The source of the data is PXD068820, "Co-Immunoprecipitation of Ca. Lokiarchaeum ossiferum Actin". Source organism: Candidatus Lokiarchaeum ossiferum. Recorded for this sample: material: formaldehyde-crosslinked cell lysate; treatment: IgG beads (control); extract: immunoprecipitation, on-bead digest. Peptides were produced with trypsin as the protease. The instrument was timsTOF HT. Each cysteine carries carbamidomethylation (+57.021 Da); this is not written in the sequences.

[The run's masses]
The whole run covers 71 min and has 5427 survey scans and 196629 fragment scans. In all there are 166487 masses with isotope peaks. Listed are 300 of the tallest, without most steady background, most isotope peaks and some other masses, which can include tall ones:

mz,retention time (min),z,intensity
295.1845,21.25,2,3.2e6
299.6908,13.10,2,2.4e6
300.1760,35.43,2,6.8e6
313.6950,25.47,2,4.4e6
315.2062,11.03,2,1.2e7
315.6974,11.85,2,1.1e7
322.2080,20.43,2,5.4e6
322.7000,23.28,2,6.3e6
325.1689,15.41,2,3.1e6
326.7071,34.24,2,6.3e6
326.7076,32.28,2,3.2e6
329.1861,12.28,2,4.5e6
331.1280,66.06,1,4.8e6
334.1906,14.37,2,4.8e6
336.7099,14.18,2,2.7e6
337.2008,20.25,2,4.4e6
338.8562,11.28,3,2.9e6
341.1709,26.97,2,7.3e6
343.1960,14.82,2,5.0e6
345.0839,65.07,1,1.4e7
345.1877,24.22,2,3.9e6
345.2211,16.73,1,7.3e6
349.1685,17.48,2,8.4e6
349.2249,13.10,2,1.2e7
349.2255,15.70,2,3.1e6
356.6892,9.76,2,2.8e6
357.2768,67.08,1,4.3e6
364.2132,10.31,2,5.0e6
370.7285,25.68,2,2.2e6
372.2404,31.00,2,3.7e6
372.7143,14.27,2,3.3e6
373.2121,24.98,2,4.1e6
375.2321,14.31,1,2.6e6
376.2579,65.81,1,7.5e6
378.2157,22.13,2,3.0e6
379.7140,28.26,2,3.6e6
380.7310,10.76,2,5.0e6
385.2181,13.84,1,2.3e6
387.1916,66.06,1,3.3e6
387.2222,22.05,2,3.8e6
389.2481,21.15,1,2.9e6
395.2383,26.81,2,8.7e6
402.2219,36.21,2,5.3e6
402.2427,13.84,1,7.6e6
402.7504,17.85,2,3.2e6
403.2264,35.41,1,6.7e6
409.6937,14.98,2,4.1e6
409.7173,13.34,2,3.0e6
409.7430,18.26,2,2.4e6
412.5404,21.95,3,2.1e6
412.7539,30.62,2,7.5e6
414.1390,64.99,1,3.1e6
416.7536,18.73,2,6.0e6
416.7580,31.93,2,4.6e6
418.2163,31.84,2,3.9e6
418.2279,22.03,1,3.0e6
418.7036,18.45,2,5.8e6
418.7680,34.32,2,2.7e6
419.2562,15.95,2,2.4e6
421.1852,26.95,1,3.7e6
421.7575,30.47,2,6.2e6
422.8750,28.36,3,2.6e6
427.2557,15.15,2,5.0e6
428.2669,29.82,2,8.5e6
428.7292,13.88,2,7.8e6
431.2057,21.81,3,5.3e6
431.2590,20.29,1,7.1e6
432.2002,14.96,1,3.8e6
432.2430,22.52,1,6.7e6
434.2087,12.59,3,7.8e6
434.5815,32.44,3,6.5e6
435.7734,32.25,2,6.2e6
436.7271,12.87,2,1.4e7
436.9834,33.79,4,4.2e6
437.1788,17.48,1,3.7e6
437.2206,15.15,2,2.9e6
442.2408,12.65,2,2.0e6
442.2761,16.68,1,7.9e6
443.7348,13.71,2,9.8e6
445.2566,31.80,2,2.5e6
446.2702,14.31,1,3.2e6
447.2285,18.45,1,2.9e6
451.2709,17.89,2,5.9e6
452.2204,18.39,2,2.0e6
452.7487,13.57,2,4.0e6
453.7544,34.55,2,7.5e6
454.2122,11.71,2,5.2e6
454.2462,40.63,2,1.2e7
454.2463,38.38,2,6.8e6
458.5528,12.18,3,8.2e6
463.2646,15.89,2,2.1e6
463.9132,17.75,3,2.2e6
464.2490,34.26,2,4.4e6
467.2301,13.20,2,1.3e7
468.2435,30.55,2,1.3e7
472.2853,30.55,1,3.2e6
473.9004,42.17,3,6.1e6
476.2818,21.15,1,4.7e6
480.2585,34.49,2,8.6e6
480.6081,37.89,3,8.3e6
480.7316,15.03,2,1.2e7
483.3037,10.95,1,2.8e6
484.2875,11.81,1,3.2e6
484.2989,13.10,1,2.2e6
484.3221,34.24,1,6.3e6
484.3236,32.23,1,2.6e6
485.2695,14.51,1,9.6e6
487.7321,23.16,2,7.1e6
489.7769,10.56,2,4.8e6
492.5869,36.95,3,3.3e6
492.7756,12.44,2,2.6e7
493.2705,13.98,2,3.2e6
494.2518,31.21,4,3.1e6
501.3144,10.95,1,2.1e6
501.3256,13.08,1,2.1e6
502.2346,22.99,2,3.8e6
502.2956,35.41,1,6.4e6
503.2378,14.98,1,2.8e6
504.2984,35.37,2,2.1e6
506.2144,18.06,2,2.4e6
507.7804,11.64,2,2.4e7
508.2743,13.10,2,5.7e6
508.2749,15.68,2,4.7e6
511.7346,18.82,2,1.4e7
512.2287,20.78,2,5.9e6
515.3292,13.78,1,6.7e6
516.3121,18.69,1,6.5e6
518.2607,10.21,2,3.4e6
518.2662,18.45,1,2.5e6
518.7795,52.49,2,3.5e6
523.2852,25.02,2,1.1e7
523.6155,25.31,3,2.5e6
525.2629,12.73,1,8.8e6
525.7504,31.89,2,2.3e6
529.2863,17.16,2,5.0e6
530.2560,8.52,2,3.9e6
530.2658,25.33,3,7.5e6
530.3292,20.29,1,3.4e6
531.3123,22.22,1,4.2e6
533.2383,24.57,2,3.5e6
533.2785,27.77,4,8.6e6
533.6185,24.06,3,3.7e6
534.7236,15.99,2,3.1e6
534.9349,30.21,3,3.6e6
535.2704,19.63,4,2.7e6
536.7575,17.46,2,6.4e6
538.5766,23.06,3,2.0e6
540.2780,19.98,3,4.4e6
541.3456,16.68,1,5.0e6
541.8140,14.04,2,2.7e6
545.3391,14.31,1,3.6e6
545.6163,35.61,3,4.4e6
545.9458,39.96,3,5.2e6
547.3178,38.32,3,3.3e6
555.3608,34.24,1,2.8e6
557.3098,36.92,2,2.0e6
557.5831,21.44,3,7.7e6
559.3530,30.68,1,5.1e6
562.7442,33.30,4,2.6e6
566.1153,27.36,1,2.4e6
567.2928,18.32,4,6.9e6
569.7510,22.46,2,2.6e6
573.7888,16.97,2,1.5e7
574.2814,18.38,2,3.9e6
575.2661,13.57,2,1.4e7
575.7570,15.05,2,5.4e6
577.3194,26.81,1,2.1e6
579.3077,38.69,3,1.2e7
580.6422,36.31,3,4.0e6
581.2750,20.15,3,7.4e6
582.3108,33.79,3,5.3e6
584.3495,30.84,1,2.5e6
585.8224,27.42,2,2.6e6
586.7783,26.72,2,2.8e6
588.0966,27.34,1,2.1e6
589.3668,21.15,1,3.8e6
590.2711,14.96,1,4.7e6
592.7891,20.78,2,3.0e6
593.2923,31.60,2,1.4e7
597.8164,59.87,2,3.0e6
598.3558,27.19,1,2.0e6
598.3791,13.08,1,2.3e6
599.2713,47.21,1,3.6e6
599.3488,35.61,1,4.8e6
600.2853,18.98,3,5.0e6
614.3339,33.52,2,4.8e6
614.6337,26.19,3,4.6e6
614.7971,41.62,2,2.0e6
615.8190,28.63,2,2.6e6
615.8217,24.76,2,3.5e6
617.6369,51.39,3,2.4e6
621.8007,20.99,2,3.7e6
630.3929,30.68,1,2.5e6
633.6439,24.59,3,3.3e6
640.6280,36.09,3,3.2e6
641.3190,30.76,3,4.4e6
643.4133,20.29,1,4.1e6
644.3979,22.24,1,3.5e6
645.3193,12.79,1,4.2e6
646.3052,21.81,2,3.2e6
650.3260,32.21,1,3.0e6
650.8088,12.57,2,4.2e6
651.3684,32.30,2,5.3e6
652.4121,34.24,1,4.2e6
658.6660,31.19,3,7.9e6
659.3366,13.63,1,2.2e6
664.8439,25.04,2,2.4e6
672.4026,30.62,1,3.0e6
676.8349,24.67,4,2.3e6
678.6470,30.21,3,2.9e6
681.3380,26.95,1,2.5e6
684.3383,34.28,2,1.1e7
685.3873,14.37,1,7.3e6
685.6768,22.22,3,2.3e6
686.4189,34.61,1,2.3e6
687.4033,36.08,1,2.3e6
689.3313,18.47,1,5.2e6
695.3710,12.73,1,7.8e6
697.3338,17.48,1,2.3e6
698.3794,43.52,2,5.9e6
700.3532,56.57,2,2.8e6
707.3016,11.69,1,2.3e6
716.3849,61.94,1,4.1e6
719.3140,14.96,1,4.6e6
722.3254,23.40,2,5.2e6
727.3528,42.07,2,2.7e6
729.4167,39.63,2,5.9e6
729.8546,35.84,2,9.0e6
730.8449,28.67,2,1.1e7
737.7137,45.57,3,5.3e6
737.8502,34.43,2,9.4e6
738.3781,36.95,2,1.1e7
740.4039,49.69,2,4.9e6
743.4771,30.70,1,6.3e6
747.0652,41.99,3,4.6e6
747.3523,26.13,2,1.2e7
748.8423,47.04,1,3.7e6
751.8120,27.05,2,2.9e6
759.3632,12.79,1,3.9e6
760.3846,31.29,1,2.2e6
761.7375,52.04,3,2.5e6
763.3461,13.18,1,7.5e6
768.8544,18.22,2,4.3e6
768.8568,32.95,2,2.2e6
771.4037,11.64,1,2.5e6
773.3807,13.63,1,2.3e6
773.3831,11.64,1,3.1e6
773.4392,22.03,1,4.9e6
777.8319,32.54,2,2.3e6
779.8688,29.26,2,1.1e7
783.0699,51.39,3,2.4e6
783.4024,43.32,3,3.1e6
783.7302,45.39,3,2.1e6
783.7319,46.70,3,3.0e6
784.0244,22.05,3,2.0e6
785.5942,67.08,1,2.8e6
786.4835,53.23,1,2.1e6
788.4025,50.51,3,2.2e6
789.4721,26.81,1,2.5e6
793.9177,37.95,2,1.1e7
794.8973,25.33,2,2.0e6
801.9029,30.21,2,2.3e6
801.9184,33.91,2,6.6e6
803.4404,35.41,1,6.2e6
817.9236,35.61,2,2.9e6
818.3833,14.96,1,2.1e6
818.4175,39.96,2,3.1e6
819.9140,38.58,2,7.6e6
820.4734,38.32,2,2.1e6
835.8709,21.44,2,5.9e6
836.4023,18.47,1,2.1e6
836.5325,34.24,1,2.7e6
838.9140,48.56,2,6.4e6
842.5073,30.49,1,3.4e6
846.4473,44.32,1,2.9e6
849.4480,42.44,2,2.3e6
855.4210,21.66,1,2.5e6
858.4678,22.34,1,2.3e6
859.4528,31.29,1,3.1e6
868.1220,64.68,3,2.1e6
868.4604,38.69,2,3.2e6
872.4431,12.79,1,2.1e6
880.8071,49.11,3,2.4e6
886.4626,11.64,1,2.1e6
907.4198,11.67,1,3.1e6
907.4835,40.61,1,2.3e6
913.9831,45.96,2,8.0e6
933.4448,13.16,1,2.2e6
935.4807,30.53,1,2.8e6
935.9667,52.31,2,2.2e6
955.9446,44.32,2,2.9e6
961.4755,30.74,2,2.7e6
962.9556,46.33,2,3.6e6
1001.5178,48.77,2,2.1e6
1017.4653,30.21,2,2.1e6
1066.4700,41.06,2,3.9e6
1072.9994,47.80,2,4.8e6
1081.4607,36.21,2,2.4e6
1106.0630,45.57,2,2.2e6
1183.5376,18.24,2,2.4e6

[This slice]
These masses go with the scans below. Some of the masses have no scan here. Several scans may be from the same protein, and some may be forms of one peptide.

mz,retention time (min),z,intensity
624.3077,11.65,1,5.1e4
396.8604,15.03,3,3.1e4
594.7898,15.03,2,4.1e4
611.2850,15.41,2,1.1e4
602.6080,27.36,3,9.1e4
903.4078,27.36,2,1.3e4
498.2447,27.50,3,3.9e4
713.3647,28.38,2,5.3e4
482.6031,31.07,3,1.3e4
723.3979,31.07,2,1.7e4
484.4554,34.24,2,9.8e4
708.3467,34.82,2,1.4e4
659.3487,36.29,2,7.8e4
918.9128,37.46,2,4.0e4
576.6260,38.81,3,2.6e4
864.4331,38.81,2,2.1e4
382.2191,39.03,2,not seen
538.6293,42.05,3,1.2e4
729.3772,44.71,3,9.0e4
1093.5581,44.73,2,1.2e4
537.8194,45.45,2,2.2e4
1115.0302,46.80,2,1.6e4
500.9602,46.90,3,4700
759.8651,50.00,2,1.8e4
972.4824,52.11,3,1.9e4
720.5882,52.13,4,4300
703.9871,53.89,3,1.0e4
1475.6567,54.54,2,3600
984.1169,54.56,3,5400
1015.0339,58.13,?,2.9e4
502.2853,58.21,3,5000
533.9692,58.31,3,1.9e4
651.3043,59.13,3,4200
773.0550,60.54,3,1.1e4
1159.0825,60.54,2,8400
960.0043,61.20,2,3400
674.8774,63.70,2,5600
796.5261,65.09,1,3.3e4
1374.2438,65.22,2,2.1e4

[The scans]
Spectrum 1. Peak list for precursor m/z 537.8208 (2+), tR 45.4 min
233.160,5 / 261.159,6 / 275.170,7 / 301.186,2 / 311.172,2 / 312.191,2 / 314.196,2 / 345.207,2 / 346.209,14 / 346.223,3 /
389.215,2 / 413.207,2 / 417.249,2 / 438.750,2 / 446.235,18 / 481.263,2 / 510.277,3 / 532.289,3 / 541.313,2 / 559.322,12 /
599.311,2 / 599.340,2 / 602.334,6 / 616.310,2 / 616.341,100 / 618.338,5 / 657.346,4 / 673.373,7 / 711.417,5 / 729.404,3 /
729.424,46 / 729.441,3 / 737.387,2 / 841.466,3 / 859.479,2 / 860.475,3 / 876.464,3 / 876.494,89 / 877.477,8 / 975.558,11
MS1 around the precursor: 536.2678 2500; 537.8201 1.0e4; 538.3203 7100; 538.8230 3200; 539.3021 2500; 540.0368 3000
ID: VVFLGLGNAGK
ID confidence: confident
Annotated peaks:
y3	275.170
y4	389.215
y5	446.235
y6	559.322
y7	616.341
y8	729.424
y9	876.494
y9 2+	438.750
y10	975.558
b3	346.209
y7-NH3	599.311
internal-FL	261.159
internal-VFLG	417.249

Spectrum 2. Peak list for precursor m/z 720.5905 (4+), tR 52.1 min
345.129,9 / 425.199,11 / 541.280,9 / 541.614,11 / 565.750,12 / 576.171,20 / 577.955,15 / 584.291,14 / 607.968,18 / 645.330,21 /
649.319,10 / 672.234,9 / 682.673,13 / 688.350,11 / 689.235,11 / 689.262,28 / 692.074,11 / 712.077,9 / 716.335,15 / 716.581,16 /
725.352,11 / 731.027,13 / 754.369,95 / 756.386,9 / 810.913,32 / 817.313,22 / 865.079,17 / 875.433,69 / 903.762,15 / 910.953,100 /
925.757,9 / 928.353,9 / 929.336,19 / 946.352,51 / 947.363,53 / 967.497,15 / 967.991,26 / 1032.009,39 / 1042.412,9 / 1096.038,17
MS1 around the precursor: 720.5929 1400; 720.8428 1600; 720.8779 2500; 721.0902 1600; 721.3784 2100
ID: NGDCELQELAEIYEIRDHQFQGSK
ID confidence: fairly confident
Annotated peaks:
y12 2+	754.369
y13 2+	810.913
y14 2+	875.433
y15 2+	910.953
y16 2+	967.497
y16 3+	645.330
y17 2+	1032.009
y17 3+	688.350
y18 2+	1096.038
y18 3+	731.027
y21 3+	865.079
y23 4+	692.074
b5	576.171
b6	689.262
b7	817.313
b8	946.352
b6-NH3	672.234
b8-H2O	928.353
b8-NH3	929.336
b9-NH3	1042.412
p-NH3 4+	716.335
p-NH3 4+ isotope	716.581
b8 isotope	947.363
y16 2+ isotope	967.991

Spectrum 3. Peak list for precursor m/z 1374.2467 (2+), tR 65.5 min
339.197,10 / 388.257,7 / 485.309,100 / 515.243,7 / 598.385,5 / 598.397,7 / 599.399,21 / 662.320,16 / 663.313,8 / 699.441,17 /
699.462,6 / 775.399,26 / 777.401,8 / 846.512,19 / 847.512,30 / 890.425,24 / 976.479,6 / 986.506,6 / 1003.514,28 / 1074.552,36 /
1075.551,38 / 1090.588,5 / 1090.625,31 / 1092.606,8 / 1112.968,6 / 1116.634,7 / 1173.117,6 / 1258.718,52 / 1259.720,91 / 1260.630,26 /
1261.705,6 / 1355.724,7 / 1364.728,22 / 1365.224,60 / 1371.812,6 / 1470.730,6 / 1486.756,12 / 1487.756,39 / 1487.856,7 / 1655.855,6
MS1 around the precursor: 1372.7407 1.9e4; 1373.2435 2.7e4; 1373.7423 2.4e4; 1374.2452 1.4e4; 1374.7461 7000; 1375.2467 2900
ID: no peptide assigned

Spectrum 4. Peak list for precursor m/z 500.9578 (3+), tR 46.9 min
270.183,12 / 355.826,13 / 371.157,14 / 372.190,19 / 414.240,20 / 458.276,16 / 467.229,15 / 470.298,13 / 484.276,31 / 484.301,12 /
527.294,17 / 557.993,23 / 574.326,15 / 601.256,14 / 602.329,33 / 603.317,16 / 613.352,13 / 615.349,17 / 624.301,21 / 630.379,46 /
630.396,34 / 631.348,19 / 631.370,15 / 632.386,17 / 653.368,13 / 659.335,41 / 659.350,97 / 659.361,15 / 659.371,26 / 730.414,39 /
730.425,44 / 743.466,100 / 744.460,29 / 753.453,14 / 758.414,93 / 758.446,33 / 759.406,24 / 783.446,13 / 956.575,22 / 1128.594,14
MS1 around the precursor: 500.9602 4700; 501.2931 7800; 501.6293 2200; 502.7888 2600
ID: RISTSGGVIQELLK
ID confidence: confident
Annotated peaks:
y5	630.379
y6	743.466
y9	956.575
b4	458.276
b6	602.329
b7	659.350
b8	758.414
b11	1128.594
y5-NH3	613.352
b5-H2O	527.294
a6	574.326
a7	631.348
internal-GVI	270.183
internal-IQEL	484.276

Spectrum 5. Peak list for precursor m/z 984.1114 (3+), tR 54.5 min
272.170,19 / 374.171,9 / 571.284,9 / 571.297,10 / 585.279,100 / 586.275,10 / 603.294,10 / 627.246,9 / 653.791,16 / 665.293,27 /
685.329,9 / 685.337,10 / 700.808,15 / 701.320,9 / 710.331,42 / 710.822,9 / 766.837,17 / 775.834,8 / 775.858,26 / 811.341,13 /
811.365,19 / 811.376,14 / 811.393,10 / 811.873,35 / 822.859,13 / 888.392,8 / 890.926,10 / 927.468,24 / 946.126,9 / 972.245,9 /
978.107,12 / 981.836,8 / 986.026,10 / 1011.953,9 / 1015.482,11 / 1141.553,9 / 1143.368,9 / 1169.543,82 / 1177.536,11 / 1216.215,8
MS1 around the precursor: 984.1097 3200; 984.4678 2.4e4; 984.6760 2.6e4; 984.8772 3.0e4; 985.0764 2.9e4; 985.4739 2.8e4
ID: EGNPNNYQFIEIMACPGGCINGGGQPR
ID confidence: fairly confident
Annotated peaks:
y2	272.170
y6	571.297
y7	685.337
y10	1015.482
y12	1169.543
y12 2+	585.279
y13 2+	665.293
y14 2+	700.808
y16 2+	822.859
b10	1177.536
p-H2O 3+	978.107
internal-EIM	374.171

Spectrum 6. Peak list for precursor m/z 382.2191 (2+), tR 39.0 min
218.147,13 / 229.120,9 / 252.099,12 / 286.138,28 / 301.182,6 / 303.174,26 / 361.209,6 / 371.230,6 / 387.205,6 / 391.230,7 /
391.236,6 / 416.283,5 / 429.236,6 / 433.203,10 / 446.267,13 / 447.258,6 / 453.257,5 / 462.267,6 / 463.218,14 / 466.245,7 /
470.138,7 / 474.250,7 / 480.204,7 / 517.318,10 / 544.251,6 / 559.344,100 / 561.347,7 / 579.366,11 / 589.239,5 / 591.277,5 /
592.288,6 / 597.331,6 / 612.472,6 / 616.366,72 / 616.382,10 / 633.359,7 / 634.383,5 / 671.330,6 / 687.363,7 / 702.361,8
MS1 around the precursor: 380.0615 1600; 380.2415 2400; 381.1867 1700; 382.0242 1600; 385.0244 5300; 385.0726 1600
ID: FGIDLAK
ID confidence: leaning
Annotated peaks:
y2	218.147
y4	446.267
y5	559.344
y6	616.366
b4	433.203
y4-NH3	429.236
internal-ID	229.120
internal-GID	286.138

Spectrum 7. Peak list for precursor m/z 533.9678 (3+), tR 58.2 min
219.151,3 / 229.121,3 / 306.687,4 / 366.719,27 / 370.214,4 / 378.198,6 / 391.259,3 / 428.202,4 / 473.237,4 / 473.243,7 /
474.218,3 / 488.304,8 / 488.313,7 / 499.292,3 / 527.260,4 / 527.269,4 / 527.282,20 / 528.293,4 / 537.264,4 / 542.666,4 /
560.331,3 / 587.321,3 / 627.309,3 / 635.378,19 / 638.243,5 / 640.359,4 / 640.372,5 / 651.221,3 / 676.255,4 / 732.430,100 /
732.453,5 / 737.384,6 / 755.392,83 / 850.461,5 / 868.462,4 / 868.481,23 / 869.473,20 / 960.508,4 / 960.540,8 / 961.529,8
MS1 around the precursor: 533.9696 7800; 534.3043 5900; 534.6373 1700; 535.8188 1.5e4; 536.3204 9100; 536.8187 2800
ID: KPSDVLDLPFVELK
ID confidence: fairly confident
Annotated peaks:
y4	488.304
y5	635.378
y6	732.430
y6 2+	366.719
y8	960.540
b5	527.282
b6	640.372
b7	755.392
b7 2+	378.198
b8	868.481
b7-H2O	737.384
b8-H2O	850.461
p-NH3 3+	528.293
internal-DLPF	473.237

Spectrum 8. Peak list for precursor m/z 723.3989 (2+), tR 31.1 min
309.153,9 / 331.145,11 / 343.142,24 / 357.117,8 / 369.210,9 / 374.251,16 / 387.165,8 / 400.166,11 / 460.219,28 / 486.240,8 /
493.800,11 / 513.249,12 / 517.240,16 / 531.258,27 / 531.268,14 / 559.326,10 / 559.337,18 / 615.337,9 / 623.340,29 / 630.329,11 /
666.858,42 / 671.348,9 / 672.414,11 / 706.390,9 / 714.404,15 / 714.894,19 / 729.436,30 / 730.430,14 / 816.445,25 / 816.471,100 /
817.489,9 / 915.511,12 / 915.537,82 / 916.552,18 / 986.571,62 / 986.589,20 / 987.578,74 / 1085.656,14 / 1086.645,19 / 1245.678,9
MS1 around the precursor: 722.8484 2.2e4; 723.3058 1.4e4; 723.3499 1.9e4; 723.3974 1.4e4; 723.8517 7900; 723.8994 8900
ID: LSCVAVSGLANARK
ID confidence: confident
Annotated peaks:
y3	374.251
y5	559.326
y6	672.414
y7	729.436
y8	816.471
y9	915.537
y10	986.571
y11	1085.656
y12	1245.678
y12 2+	623.340
y13 2+	666.858
b4	460.219
b5	531.258
b6	630.329
b3-H2O	343.142
b5-H2O	513.249
p-H2O 2+	714.404
p-NH3 2+	714.894
internal-CVA	331.145
y10 isotope	987.578

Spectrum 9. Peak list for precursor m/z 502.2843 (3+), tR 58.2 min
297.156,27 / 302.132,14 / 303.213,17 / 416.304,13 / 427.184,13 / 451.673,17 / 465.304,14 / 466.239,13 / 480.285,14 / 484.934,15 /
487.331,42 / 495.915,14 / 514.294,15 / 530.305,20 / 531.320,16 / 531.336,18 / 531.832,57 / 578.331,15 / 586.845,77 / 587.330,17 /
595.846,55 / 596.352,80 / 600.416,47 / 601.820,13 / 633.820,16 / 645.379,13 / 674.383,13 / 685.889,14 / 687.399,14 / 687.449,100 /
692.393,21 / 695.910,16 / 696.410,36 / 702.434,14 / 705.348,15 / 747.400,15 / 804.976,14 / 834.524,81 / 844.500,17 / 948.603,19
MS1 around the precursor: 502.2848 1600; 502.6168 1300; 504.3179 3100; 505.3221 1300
ID: NSIENLFSLALKR
ID confidence: confident
Annotated peaks:
y2	303.213
y3	416.304
y4	487.331
y5	600.416
y6	687.449
y7	834.524
y9 2+	531.320
y10 2+	595.846
y12 2+	695.910
y8-H2O 2+	465.304
y10-H2O 2+	586.845
y10-NH3 2+	587.330
y12-NH3 2+	687.399
b3-H2O	297.156
b4-NH3	427.184
y10 2+ isotope	596.352

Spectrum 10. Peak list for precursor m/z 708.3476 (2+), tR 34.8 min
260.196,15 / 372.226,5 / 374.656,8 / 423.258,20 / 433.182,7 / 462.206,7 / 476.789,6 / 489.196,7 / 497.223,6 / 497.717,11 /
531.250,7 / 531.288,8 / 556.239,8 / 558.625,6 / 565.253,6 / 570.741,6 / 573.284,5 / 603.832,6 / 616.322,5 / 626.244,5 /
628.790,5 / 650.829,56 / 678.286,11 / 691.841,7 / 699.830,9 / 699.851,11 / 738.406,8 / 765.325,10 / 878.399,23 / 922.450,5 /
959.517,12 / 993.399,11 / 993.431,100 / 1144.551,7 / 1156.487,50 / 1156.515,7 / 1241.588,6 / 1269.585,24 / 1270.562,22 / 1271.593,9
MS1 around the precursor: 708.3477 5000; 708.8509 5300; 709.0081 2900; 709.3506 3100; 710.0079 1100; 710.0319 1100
ID: DRYNESLDYLK
ID confidence: confident
Annotated peaks:
y2	260.196
y3	423.258
y6	738.406
y9	1144.551
y10 2+	650.829
b5	678.286
b6	765.325
b7	878.399
b8	993.431
b8 2+	497.223
b9	1156.487
b10	1269.585
a10	1241.588
p-NH3 2+	699.830

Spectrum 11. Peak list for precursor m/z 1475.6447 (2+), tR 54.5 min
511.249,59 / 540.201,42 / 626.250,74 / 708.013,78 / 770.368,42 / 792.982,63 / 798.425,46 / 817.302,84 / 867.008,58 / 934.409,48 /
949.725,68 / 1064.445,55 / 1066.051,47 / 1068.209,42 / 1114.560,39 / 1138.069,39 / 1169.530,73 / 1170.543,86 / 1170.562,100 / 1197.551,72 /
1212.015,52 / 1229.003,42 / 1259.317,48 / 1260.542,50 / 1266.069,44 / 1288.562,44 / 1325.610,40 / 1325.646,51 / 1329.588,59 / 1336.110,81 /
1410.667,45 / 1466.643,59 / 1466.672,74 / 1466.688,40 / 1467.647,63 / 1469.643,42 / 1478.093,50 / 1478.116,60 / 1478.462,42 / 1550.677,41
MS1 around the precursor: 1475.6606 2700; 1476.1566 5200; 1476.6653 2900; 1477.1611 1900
ID: EGNPNNYQFIEIMACPGGCINGGGQPR
ID confidence: fairly confident
Annotated peaks:
y8	798.425
y12	1169.530
y13	1329.588
y24 2+	1325.610
b6	626.250
b9	1064.445
b13	1550.677
b11-H2O	1288.562
p-H2O 2+	1466.643
y12 isotope	1170.543

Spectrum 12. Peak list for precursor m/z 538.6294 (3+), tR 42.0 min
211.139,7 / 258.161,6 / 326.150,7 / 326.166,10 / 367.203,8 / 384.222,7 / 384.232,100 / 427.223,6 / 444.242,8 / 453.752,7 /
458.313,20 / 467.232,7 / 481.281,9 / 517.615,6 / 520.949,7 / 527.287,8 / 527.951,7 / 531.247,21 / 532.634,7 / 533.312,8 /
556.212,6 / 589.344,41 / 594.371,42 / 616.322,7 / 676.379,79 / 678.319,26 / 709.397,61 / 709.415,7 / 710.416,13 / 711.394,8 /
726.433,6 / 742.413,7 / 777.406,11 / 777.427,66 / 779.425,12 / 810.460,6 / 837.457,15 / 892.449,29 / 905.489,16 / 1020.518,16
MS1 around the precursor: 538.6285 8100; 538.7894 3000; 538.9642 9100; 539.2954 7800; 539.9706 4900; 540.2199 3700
ID: RINPLDQTSMALVR
ID confidence: confident
Annotated peaks:
y4	458.313
y5	589.344
y6	676.379
y7	777.427
y8	905.489
y9	1020.518
b3	384.232
b4	481.281
b5	594.371
b6	709.397
b7	837.457
y8-H2O 2+	444.242
b3-NH3	367.203
b13-H2O 2+	711.394
p-H2O 3+	532.634

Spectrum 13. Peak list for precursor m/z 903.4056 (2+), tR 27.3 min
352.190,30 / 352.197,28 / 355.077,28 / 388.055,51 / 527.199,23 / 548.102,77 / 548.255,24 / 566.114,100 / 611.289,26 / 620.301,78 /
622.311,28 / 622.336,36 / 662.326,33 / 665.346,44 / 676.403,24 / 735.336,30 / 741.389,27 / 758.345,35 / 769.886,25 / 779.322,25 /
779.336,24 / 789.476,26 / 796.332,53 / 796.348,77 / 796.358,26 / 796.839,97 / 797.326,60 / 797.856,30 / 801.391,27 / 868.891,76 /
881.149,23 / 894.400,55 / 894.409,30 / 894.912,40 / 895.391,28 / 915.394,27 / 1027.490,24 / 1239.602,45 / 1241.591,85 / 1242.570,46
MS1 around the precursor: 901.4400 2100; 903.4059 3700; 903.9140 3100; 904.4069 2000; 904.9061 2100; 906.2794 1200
ID: TIHESSCVLCGQCVR
ID confidence: tentative
Annotated peaks:
y6	779.322
y13 2+	796.348
b3	352.197
b9	1027.490
b7-H2O	797.326
p-H2O 2+	894.400
p-NH3 2+	894.912

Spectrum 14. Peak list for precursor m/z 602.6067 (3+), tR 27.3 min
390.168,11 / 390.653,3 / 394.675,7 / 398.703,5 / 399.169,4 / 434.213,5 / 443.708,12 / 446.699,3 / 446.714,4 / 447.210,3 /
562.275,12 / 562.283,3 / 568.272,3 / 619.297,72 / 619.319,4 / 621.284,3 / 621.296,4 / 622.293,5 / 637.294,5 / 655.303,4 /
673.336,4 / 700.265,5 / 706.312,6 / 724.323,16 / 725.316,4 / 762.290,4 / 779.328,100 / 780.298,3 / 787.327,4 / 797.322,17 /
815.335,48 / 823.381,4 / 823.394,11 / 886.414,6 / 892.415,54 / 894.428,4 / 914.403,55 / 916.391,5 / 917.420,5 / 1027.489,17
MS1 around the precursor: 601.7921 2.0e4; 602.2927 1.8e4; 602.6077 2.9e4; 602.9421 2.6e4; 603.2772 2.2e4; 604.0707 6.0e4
ID: TIHESSCVLCGQCVR
ID confidence: confident
Annotated peaks:
y3	434.213
y4	562.275
y5	619.297
y6	779.328
y6 2+	390.168
y7	892.415
y7 2+	446.714
b5	568.272
b6	655.303
b7	815.335
b8	914.403
b9	1027.489
b6-H2O	637.294
b7-H2O	797.322
b7-H2O 2+	399.169
a8	886.414

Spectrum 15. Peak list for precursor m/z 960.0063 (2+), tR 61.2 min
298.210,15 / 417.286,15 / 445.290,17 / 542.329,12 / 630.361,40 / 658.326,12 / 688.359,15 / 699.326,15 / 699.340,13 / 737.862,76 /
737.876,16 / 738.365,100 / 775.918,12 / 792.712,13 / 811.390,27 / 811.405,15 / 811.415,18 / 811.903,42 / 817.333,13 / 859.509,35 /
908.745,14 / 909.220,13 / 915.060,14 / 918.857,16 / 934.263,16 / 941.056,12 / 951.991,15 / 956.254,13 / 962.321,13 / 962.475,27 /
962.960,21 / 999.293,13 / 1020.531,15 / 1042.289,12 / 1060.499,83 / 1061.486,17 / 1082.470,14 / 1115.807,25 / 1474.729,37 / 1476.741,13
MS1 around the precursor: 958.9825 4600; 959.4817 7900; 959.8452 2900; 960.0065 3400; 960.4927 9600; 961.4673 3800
ID: VVVFPIGFPYTPDQDPK
ID confidence: fairly confident
Annotated peaks:
y6	699.326
y9	1060.499
y13	1474.729
y13 2+	737.862
y14 2+	811.405
b3	298.210
b5	542.329
b8	859.509
y13 2+ isotope	738.365

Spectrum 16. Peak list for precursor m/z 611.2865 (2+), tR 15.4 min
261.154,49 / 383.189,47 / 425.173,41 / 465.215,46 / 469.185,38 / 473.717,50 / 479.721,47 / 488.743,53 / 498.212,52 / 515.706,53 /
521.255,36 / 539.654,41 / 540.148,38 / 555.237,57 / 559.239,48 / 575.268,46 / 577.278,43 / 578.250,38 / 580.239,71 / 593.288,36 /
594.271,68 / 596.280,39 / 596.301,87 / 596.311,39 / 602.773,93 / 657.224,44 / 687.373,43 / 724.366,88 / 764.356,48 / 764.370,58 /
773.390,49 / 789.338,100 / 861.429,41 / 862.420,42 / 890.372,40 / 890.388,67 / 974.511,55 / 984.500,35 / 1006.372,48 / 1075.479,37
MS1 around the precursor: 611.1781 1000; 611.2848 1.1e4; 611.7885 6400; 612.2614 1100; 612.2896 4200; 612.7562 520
ID: SCIHQYTANK
ID confidence: confident
Annotated peaks:
y2	261.154
y5	596.301
y6	724.366
y7	861.429
y8	974.511
b4	498.212
b6	789.338
b7	890.388
b9	1075.479
p-NH3 2+	602.773

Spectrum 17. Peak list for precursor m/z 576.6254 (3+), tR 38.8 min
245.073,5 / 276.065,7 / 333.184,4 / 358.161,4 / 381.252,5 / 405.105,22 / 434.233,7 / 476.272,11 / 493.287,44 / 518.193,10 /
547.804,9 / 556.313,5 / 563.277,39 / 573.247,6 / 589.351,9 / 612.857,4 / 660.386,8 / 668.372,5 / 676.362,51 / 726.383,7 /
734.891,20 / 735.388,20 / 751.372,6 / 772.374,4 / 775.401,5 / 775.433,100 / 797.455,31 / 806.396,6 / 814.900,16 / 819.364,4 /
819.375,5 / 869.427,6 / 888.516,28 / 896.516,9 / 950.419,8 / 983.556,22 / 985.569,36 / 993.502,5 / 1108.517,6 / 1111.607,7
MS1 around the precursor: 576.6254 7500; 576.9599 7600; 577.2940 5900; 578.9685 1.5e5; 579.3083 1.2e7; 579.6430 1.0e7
ID: VCDEIQSVHAIDLTK
ID confidence: confident
Annotated peaks:
y4	476.272
y5	589.351
y6	660.386
y7	797.455
y8	896.516
y9	983.556
y10	1111.607
y10 2+	556.313
y11 2+	612.857
y13 2+	734.891
y14 2+	814.900
y10-NH3 2+	547.804
y12-H2O 2+	668.372
y13-NH3 2+	726.383
y14-NH3 2+	806.396
internal-DEI	358.161
internal-CDE	405.105
internal-CDEI	518.193
y13 2+ isotope	735.388

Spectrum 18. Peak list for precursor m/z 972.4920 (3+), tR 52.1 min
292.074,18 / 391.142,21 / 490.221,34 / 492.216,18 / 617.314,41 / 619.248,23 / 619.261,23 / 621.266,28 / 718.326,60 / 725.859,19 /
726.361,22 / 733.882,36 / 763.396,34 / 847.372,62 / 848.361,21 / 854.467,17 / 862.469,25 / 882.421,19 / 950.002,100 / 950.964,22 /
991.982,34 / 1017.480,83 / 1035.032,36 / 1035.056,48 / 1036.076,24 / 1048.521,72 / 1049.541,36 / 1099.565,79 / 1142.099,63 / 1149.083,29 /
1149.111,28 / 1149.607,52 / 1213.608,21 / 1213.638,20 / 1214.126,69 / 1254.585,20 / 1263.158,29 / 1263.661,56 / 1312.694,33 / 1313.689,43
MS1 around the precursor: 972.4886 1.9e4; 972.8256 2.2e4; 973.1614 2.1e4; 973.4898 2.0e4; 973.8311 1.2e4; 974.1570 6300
ID: MCVVEVEGIPRPVPACSTAVSDGMIIK
ID confidence: fairly confident
Annotated peaks:
y7	763.396
y8	862.469
y18 2+	950.002
y20 2+	1035.056
y21 2+	1099.565
y22 2+	1149.111
y23 2+	1213.638
y24 2+	1263.158
y25 2+	1312.694
b2	292.074
b3	391.142
b4	490.221
b5	619.261
b6	718.326
b7	847.372
b9	1017.480
b13 2+	733.882
b18 2+	991.982
y22 2+ isotope	1149.607
y24 2+ isotope	1263.661

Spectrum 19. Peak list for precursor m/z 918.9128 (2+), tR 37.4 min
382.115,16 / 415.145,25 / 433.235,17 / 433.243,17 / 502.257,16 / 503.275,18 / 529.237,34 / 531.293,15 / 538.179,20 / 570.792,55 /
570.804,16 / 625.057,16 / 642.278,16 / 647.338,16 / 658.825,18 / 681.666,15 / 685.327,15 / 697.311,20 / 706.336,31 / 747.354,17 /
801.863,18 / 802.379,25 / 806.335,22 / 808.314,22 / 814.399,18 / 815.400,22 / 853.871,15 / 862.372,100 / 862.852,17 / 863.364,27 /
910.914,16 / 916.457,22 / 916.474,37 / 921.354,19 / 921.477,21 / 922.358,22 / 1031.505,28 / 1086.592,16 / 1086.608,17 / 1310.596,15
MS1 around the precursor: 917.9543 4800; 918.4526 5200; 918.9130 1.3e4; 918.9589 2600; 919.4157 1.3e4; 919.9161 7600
ID: LPDSDYDDPLGESTGAGK
ID confidence: fairly confident
Annotated peaks:
y5	433.243
y8	706.336
y10	916.474
y11	1031.505
y17 2+	862.372
b7	806.335
b8	921.354
y6-H2O	502.257
y17-NH3 2+	853.871
internal-PDSD	415.145
b8 isotope	922.358

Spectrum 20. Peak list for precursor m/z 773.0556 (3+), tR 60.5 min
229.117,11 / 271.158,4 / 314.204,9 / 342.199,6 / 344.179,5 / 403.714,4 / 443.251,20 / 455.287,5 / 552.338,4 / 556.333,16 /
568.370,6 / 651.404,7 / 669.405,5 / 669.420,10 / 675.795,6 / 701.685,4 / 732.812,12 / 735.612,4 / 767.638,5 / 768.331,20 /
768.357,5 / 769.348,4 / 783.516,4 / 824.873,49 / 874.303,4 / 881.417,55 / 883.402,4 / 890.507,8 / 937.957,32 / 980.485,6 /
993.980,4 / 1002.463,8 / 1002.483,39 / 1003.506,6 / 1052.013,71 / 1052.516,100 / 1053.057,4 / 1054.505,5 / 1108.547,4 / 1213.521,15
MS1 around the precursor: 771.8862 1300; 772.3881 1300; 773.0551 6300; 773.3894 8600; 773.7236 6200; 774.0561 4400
ID: TIVELLIANHPMDCLYCVR
ID confidence: confident
Annotated peaks:
y9	1213.521
y10 2+	675.795
y11 2+	732.812
y12 2+	768.331
y13 2+	824.873
y14 2+	881.417
y15 2+	937.957
y16 2+	1002.483
y17 2+	1052.013
y18 2+	1108.547
b3	314.204
b4	443.251
b5	556.333
b6	669.420
y16-NH3 2+	993.980
b6-H2O	651.404
internal-VE	229.117
internal-IVEL	455.287
y17 2+ isotope	1052.516

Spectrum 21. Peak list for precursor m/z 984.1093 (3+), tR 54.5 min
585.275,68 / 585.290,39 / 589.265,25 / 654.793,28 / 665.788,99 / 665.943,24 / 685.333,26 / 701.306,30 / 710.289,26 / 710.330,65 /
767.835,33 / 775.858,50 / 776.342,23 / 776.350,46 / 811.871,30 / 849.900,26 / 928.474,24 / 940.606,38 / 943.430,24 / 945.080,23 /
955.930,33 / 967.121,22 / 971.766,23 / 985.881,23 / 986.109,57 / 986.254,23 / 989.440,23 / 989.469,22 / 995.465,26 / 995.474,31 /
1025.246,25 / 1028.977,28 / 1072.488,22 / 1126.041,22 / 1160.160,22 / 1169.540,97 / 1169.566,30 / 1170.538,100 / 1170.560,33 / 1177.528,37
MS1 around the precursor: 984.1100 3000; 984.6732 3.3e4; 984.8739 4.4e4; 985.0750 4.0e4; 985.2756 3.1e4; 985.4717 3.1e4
The same precursor as scan 5 and at about the same time. Recurring here: that scan's b10, y7, y12 and y12 2+.
ID: EGNPNNYQFIEIMACPGGCINGGGQPR
ID confidence: tentative
Annotated peaks:
y7	685.333
y11	1072.488
y12	1169.540
y12 2+	585.275
b10	1177.528
y12 isotope	1170.538

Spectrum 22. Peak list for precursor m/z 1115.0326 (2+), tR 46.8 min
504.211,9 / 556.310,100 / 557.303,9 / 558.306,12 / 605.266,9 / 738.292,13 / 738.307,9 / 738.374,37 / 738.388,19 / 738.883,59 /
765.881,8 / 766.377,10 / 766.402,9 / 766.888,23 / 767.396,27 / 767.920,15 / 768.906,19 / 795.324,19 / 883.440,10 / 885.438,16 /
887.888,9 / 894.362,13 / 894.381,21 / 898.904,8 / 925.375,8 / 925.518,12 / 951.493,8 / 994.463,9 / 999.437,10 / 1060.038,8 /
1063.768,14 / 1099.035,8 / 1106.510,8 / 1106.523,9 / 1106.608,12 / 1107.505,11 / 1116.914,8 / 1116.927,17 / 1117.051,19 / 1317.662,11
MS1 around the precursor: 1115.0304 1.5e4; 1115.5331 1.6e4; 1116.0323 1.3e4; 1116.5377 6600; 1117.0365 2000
ID: no reliable match

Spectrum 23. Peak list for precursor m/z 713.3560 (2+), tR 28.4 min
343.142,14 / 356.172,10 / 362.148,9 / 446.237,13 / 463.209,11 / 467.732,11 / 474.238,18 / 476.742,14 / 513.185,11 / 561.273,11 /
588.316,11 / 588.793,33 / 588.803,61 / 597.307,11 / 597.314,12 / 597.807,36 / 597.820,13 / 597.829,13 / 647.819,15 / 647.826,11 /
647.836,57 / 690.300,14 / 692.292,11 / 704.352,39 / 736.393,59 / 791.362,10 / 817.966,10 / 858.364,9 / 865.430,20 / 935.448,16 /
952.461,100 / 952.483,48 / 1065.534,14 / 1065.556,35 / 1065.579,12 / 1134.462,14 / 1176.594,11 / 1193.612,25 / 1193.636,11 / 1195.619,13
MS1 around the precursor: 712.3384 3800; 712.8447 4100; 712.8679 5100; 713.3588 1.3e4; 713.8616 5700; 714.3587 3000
ID: MTQLSEFGEQKK
ID confidence: confident
Annotated peaks:
y6	736.393
y7	865.430
y8	952.483
y8 2+	476.742
y9	1065.556
y10	1193.612
y10 2+	597.314
y11 2+	647.836
b4	474.238
b5	561.273
b6	690.300
y8-NH3	935.448
y8-H2O 2+	467.732
y10-NH3	1176.594
y10-H2O 2+	588.316
y10-NH3 2+	588.803
b3-H2O	343.142
b10-NH3	1134.462
p-H2O 2+	704.352
y10 2+ isotope	597.820

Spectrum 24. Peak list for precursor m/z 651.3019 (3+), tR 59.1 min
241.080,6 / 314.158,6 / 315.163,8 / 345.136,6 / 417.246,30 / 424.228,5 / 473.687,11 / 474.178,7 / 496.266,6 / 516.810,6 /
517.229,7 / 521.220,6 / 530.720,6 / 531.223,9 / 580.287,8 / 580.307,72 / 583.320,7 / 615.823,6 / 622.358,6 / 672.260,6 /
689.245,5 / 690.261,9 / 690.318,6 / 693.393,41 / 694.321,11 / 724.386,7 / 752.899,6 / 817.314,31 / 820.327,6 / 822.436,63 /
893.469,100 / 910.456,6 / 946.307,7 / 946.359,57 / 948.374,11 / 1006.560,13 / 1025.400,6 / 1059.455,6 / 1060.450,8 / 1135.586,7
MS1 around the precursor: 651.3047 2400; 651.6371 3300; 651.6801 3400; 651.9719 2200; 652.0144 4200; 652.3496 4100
Compared with scan 2, the neutral mass is about 927.45 Da lighter. The peaks in common include scan 2's b6, b7 and b8.
ID: NGDCELQELAEIYEIR
ID confidence: confident
Annotated peaks:
y3	417.246
y4	580.307
y5	693.393
y6	822.436
y7	893.469
y8	1006.560
y9	1135.586
b6	689.245
b7	817.314
b8	946.359
b9	1059.455
internal-CELQ	531.223
b9 isotope	1060.450

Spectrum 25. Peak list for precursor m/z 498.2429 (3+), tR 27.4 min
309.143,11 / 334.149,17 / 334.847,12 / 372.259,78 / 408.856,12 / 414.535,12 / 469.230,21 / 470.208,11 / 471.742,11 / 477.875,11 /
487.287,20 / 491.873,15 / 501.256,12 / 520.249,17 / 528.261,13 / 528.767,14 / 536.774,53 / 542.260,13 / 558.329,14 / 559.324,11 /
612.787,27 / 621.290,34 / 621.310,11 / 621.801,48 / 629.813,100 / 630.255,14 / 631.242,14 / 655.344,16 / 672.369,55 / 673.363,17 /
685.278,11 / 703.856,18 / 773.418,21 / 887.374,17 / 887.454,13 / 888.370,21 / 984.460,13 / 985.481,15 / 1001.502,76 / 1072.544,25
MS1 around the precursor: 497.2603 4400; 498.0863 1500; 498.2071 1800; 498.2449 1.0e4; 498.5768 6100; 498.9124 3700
ID: SFWANNTNADPKK
ID confidence: confident
Annotated peaks:
y3	372.259
y4	487.287
y5	558.329
y6	672.369
y7	773.418
y8	887.454
y9	1001.502
y9 2+	501.256
y10	1072.544
y10 2+	536.774
y11 2+	629.813
y6-NH3	655.344
y10-NH3 2+	528.261
y10-NH3 2+ isotope	528.767

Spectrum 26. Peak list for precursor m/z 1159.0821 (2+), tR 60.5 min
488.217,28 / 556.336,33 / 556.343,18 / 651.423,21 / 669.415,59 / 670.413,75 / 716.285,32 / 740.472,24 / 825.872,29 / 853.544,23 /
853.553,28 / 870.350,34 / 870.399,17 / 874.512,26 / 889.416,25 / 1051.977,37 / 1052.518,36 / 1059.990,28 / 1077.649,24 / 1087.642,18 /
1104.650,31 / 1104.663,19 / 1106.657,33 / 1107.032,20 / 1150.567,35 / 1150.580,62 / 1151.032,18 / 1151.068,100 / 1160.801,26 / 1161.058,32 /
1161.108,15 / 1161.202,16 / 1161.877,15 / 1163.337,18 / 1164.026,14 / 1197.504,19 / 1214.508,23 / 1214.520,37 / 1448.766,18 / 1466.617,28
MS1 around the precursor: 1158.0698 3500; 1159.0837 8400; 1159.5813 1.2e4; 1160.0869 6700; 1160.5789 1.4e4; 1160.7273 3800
ID: TIVELLIANHPMDCLYCVR
ID confidence: fairly confident
Annotated peaks:
y6	870.399
b5	556.336
b6	669.415
b8	853.544
b10	1104.650
p-NH3 2+	1150.567

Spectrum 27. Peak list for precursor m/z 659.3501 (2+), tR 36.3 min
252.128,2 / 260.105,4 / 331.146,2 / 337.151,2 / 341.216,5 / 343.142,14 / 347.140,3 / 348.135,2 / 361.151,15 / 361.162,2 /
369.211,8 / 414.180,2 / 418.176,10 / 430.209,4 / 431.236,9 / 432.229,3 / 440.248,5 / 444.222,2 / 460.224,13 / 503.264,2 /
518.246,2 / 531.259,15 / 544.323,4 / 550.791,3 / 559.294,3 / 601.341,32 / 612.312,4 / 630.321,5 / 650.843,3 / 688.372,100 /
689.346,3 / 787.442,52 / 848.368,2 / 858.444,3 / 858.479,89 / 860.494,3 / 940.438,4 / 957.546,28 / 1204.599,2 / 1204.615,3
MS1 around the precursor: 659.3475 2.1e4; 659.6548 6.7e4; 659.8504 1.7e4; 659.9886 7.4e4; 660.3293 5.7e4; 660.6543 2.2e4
Compared with scan 8, this peptide measures about 128.10 Da lighter. The peaks in common include scan 8's b4, b5 and b6. Shifted by that mass: scan 8's y5 to 431.236 (y4 here), y6 to 544.323 (y5 here), y7 to 601.341 (y6 here), y8 to 688.372 (y7 here), y9 to 787.442 (y8 here).
ID: LSCVAVSGLANAR
ID confidence: confident
Annotated peaks:
y4	431.236
y5	544.323
y6	601.341
y7	688.372
y8	787.442
y9	858.479
y10	957.546
y11 2+	559.294
y12	1204.615
b3	361.151
b4	460.224
b5	531.259
b6	630.321
b3-H2O	343.142
b6-H2O	612.312
a4	432.229
a5	503.264
p-NH3 2+	650.843
internal-CV	260.105
internal-SCV	347.140
internal-SCVA	418.176
internal-CVAV	430.209

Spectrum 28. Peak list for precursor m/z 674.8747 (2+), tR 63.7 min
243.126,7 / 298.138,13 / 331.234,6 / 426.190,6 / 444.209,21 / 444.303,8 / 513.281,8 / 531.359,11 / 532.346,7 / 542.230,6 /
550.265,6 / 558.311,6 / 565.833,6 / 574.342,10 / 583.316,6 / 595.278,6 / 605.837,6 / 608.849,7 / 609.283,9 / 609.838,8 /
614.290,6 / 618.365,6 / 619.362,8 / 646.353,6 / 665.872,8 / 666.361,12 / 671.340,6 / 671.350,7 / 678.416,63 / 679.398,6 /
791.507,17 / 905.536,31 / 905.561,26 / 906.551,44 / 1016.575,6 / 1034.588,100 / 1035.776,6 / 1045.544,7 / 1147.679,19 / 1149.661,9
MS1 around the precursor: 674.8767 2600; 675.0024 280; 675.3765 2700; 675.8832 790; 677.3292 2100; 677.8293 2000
Compared with scan 9, the neutral mass is about 156.10 Da lighter. Moved by the same mass: scan 9's y4 to 331.234 (y3 here), y6 to 531.359 (y5 here), y7 to 678.416 (y6 here).
ID: NSIENLFSLALK
ID confidence: confident
Annotated peaks:
y3	331.234
y5	531.359
y6	678.416
y7	791.507
y8	905.536
y9	1034.588
y10	1147.679
y10 2+	574.342
b4	444.209
b6	671.340
y9-H2O	1016.575
y10-NH3 2+	565.833
y11-H2O 2+	608.849
b3-NH3	298.138
b4-H2O	426.190
p-H2O 2+	665.872
p-NH3 2+	666.361

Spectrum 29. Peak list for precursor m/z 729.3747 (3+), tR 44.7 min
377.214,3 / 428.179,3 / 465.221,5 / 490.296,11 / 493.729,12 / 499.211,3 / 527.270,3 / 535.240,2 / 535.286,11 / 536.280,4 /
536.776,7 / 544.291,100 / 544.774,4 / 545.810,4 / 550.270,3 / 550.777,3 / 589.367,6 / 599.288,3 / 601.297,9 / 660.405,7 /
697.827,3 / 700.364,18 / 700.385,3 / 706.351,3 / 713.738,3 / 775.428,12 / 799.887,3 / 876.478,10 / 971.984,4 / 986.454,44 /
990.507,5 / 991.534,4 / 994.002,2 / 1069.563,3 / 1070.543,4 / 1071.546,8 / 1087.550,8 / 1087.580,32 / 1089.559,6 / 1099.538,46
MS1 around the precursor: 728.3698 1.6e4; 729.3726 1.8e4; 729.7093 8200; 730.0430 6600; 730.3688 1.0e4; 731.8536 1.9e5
ID: DRTDLVNDGLPNTDAVLTTR
ID confidence: confident
Annotated peaks:
y3	377.214
y4	490.296
y5	589.367
y6	660.405
y7	775.428
y8	876.478
y10	1087.580
y10 2+	544.291
b5	601.297
b6	700.364
b8 2+	465.221
b9	986.454
b9 2+	493.729
b10	1099.538
b10 2+	550.270
b13 2+	706.351
y10-H2O	1069.563
y10-NH3	1070.543
y10-H2O 2+	535.286
b13-NH3 2+	697.827
a10	1071.546
internal-PNTD	428.179
b10 2+ isotope	550.777

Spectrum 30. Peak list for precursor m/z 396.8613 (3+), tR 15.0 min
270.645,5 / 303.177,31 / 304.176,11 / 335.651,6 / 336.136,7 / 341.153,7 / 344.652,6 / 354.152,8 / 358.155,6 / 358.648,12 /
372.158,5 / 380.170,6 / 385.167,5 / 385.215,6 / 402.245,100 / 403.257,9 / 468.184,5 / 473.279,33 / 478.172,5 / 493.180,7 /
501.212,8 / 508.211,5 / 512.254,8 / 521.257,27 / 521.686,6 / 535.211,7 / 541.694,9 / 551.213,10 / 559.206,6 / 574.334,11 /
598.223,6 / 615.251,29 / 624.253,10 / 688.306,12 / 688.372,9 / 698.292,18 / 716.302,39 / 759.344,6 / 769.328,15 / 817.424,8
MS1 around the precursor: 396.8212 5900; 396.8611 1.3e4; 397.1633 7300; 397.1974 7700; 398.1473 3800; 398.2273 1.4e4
ID: FSHENTAVQR
ID confidence: confident
Annotated peaks:
y2	303.177
y3	402.245
y4	473.279
y5	574.334
y6	688.372
y7	817.424
y9 2+	521.257
b4	501.212
b5	615.251
b6	716.302
b6 2+	358.648
y3-NH3	385.215
y9-H2O 2+	512.254
b3-H2O	354.152
b5-NH3	598.223
b6-H2O	698.292
b7-H2O	769.328
b7-H2O 2+	385.167
a6	688.306
internal-SHEN	468.184

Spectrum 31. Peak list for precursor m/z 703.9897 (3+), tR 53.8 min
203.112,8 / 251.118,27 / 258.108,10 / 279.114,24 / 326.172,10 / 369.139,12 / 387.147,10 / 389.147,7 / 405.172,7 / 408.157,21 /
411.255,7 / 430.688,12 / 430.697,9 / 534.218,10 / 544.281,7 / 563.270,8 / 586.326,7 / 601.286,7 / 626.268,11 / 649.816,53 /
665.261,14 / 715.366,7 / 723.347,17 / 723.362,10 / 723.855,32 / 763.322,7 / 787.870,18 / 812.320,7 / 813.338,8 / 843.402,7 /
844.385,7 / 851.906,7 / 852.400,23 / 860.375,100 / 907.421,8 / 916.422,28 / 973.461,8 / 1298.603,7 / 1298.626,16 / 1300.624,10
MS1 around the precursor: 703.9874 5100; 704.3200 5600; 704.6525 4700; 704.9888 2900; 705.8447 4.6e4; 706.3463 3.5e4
ID: FMEQEFPDLIPHMSTCK
ID confidence: confident
Annotated peaks:
y5	626.268
y6	763.322
y7	860.375
y7 2+	430.688
y8	973.461
y10 2+	601.286
y11	1298.626
y11 2+	649.816
y12 2+	723.347
y13 2+	787.870
y14 2+	851.906
y15 2+	916.422
b2	279.114
b3	408.157
b5	665.261
b6	812.320
y14-NH3 2+	843.402
y15-H2O 2+	907.421
a2	251.118
internal-EQ	258.108
internal-PDL	326.172
internal-MEQ	389.147
internal-EQEF	534.218

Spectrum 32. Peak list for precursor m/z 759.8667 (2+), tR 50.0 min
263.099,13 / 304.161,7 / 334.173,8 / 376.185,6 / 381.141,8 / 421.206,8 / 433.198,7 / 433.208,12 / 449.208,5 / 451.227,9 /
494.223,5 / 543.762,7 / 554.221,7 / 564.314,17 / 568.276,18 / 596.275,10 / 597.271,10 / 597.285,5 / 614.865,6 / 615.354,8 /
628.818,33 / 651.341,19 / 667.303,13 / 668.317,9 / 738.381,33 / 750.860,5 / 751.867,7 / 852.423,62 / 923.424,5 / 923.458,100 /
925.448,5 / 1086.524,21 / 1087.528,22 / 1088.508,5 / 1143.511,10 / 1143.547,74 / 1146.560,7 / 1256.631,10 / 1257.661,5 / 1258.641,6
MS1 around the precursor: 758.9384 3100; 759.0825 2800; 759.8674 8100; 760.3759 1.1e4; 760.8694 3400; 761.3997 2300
ID: FDIGYANSSIFER
ID confidence: confident
Annotated peaks:
y2	304.161
y3	451.227
y4	564.314
y5	651.341
y6	738.381
y7	852.423
y8	923.458
y9	1086.524
y9 2+	543.762
y10	1143.547
y11	1256.631
y11 2+	628.818
b2	263.099
b3	376.185
b4	433.208
b5	596.275
b6	667.303
a5	568.276
p-H2O 2+	750.860
y9 isotope	1087.528

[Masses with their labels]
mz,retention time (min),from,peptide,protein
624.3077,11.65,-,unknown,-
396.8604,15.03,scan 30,FSHENTAVQR,"NAD(P)H-quinone oxidoreductase subunit I, chloroplastic (A0ABY6HR14)"
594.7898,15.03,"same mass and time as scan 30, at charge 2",FSHENTAVQR,"NAD(P)H-quinone oxidoreductase subunit I, chloroplastic (A0ABY6HR14)"
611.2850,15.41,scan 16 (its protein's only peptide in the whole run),SCIHQYTANK,Metanogen output domain-containing protein (A0ABY6HXH9) (rests on one peptide)
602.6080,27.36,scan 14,TIHESSCVLCGQCVR,"NAD(P)H-quinone oxidoreductase subunit I, chloroplastic (A0ABY6HR14)"
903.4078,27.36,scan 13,TIHESSCVLCGQCVR (uncertain),"NAD(P)H-quinone oxidoreductase subunit I, chloroplastic (A0ABY6HR14), if the peptide is right"
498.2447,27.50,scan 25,SFWANNTNADPKK,"NAD(P)H-quinone oxidoreductase subunit I, chloroplastic (A0ABY6HR14)"
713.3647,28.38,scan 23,MTQLSEFGEQKK,Uncharacterized protein (A0ABY6HW21)
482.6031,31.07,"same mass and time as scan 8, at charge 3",LSCVAVSGLANARK,"NAD(P)H-quinone oxidoreductase subunit I, chloroplastic (A0ABY6HR14)"
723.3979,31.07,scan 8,LSCVAVSGLANARK,"NAD(P)H-quinone oxidoreductase subunit I, chloroplastic (A0ABY6HR14)"
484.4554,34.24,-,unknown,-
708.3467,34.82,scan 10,DRYNESLDYLK,Uncharacterized protein (A0ABY6HW21)
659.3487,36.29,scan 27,LSCVAVSGLANAR,"NAD(P)H-quinone oxidoreductase subunit I, chloroplastic (A0ABY6HR14)"
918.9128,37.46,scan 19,LPDSDYDDPLGESTGAGK,"NAD(P)H-quinone oxidoreductase subunit I, chloroplastic (A0ABY6HR14)"
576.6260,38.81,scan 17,VCDEIQSVHAIDLTK,"NAD(P)H-quinone oxidoreductase subunit I, chloroplastic (A0ABY6HR14)"
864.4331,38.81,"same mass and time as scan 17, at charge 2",VCDEIQSVHAIDLTK,"NAD(P)H-quinone oxidoreductase subunit I, chloroplastic (A0ABY6HR14)"
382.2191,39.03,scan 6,FGIDLAK (uncertain),"NAD(P)H-quinone oxidoreductase subunit I, chloroplastic (A0ABY6HR14), if the peptide is right"
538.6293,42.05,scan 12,RINPLDQTSMALVR,"NAD(P)H-quinone oxidoreductase subunit I, chloroplastic (A0ABY6HR14)"
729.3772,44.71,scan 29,DRTDLVNDGLPNTDAVLTTR,"NAD(P)H-quinone oxidoreductase subunit I, chloroplastic (A0ABY6HR14)"
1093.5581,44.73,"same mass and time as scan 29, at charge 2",DRTDLVNDGLPNTDAVLTTR,"NAD(P)H-quinone oxidoreductase subunit I, chloroplastic (A0ABY6HR14)"
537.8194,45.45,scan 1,VVFLGLGNAGK,Uncharacterized protein (A0ABY6HW21)
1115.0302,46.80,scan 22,unknown,-
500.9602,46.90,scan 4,RISTSGGVIQELLK,Uncharacterized protein (A0ABY6HW21)
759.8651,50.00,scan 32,FDIGYANSSIFER,Uncharacterized protein (A0ABY6HW21)
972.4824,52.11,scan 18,MCVVEVEGIPRPVPACSTAVSDGMIIK,"NAD(P)H-quinone oxidoreductase subunit I, chloroplastic (A0ABY6HR14)"
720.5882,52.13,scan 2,NGDCELQELAEIYEIRDHQFQGSK,"NAD(P)H-quinone oxidoreductase subunit I, chloroplastic (A0ABY6HR14)"
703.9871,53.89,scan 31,FMEQEFPDLIPHMSTCK,"NAD(P)H-quinone oxidoreductase subunit I, chloroplastic (A0ABY6HR14)"
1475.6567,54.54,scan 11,EGNPNNYQFIEIMACPGGCINGGGQPR,"NAD(P)H-quinone oxidoreductase subunit I, chloroplastic (A0ABY6HR14)"
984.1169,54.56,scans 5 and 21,EGNPNNYQFIEIMACPGGCINGGGQPR,"NAD(P)H-quinone oxidoreductase subunit I, chloroplastic (A0ABY6HR14)"
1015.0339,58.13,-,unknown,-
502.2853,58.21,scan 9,NSIENLFSLALKR,Uncharacterized protein (A0ABY6HW21)
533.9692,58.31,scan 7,KPSDVLDLPFVELK,Uncharacterized protein (A0ABY6HW21)
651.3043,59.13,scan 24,NGDCELQELAEIYEIR,"NAD(P)H-quinone oxidoreductase subunit I, chloroplastic (A0ABY6HR14)"
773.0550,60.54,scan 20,TIVELLIANHPMDCLYCVR,"NAD(P)H-quinone oxidoreductase subunit I, chloroplastic (A0ABY6HR14)"
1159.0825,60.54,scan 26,TIVELLIANHPMDCLYCVR,"NAD(P)H-quinone oxidoreductase subunit I, chloroplastic (A0ABY6HR14)"
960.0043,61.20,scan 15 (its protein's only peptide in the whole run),VVVFPIGFPYTPDQDPK,PNPLA domain-containing protein (A0ABY6HL41) (rests on one peptide)
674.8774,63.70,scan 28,NSIENLFSLALK,Uncharacterized protein (A0ABY6HW21)
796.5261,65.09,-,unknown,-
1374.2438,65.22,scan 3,unknown,-

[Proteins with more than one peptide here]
- Scans 1, 4, 7, 9, 10, 23, 28 and 32: 8 peptides of Uncharacterized protein (NEF87_003044, A0ABY6HW21). These scans cover residues 25-38, 90-101, 103-113, 187-197 and 248-286 of its 400 residues.
- Scans 2, 5, 8, 11, 12, 14, 17, 18, 19, 20, 24, 25, 26, 27, 29, 30 and 31: 15 peptides of NAD(P)H-quinone oxidoreductase subunit I, chloroplastic (NEF87_001209, A0ABY6HR14). These scans cover residues 49-75, 87-143, 157-171, 185-199, 307-323, 335-347, 364-383, 399-416, 468-481, 488-514 and 539-548 of its 579 residues. Scans 6, 13 and 21 may belong here too.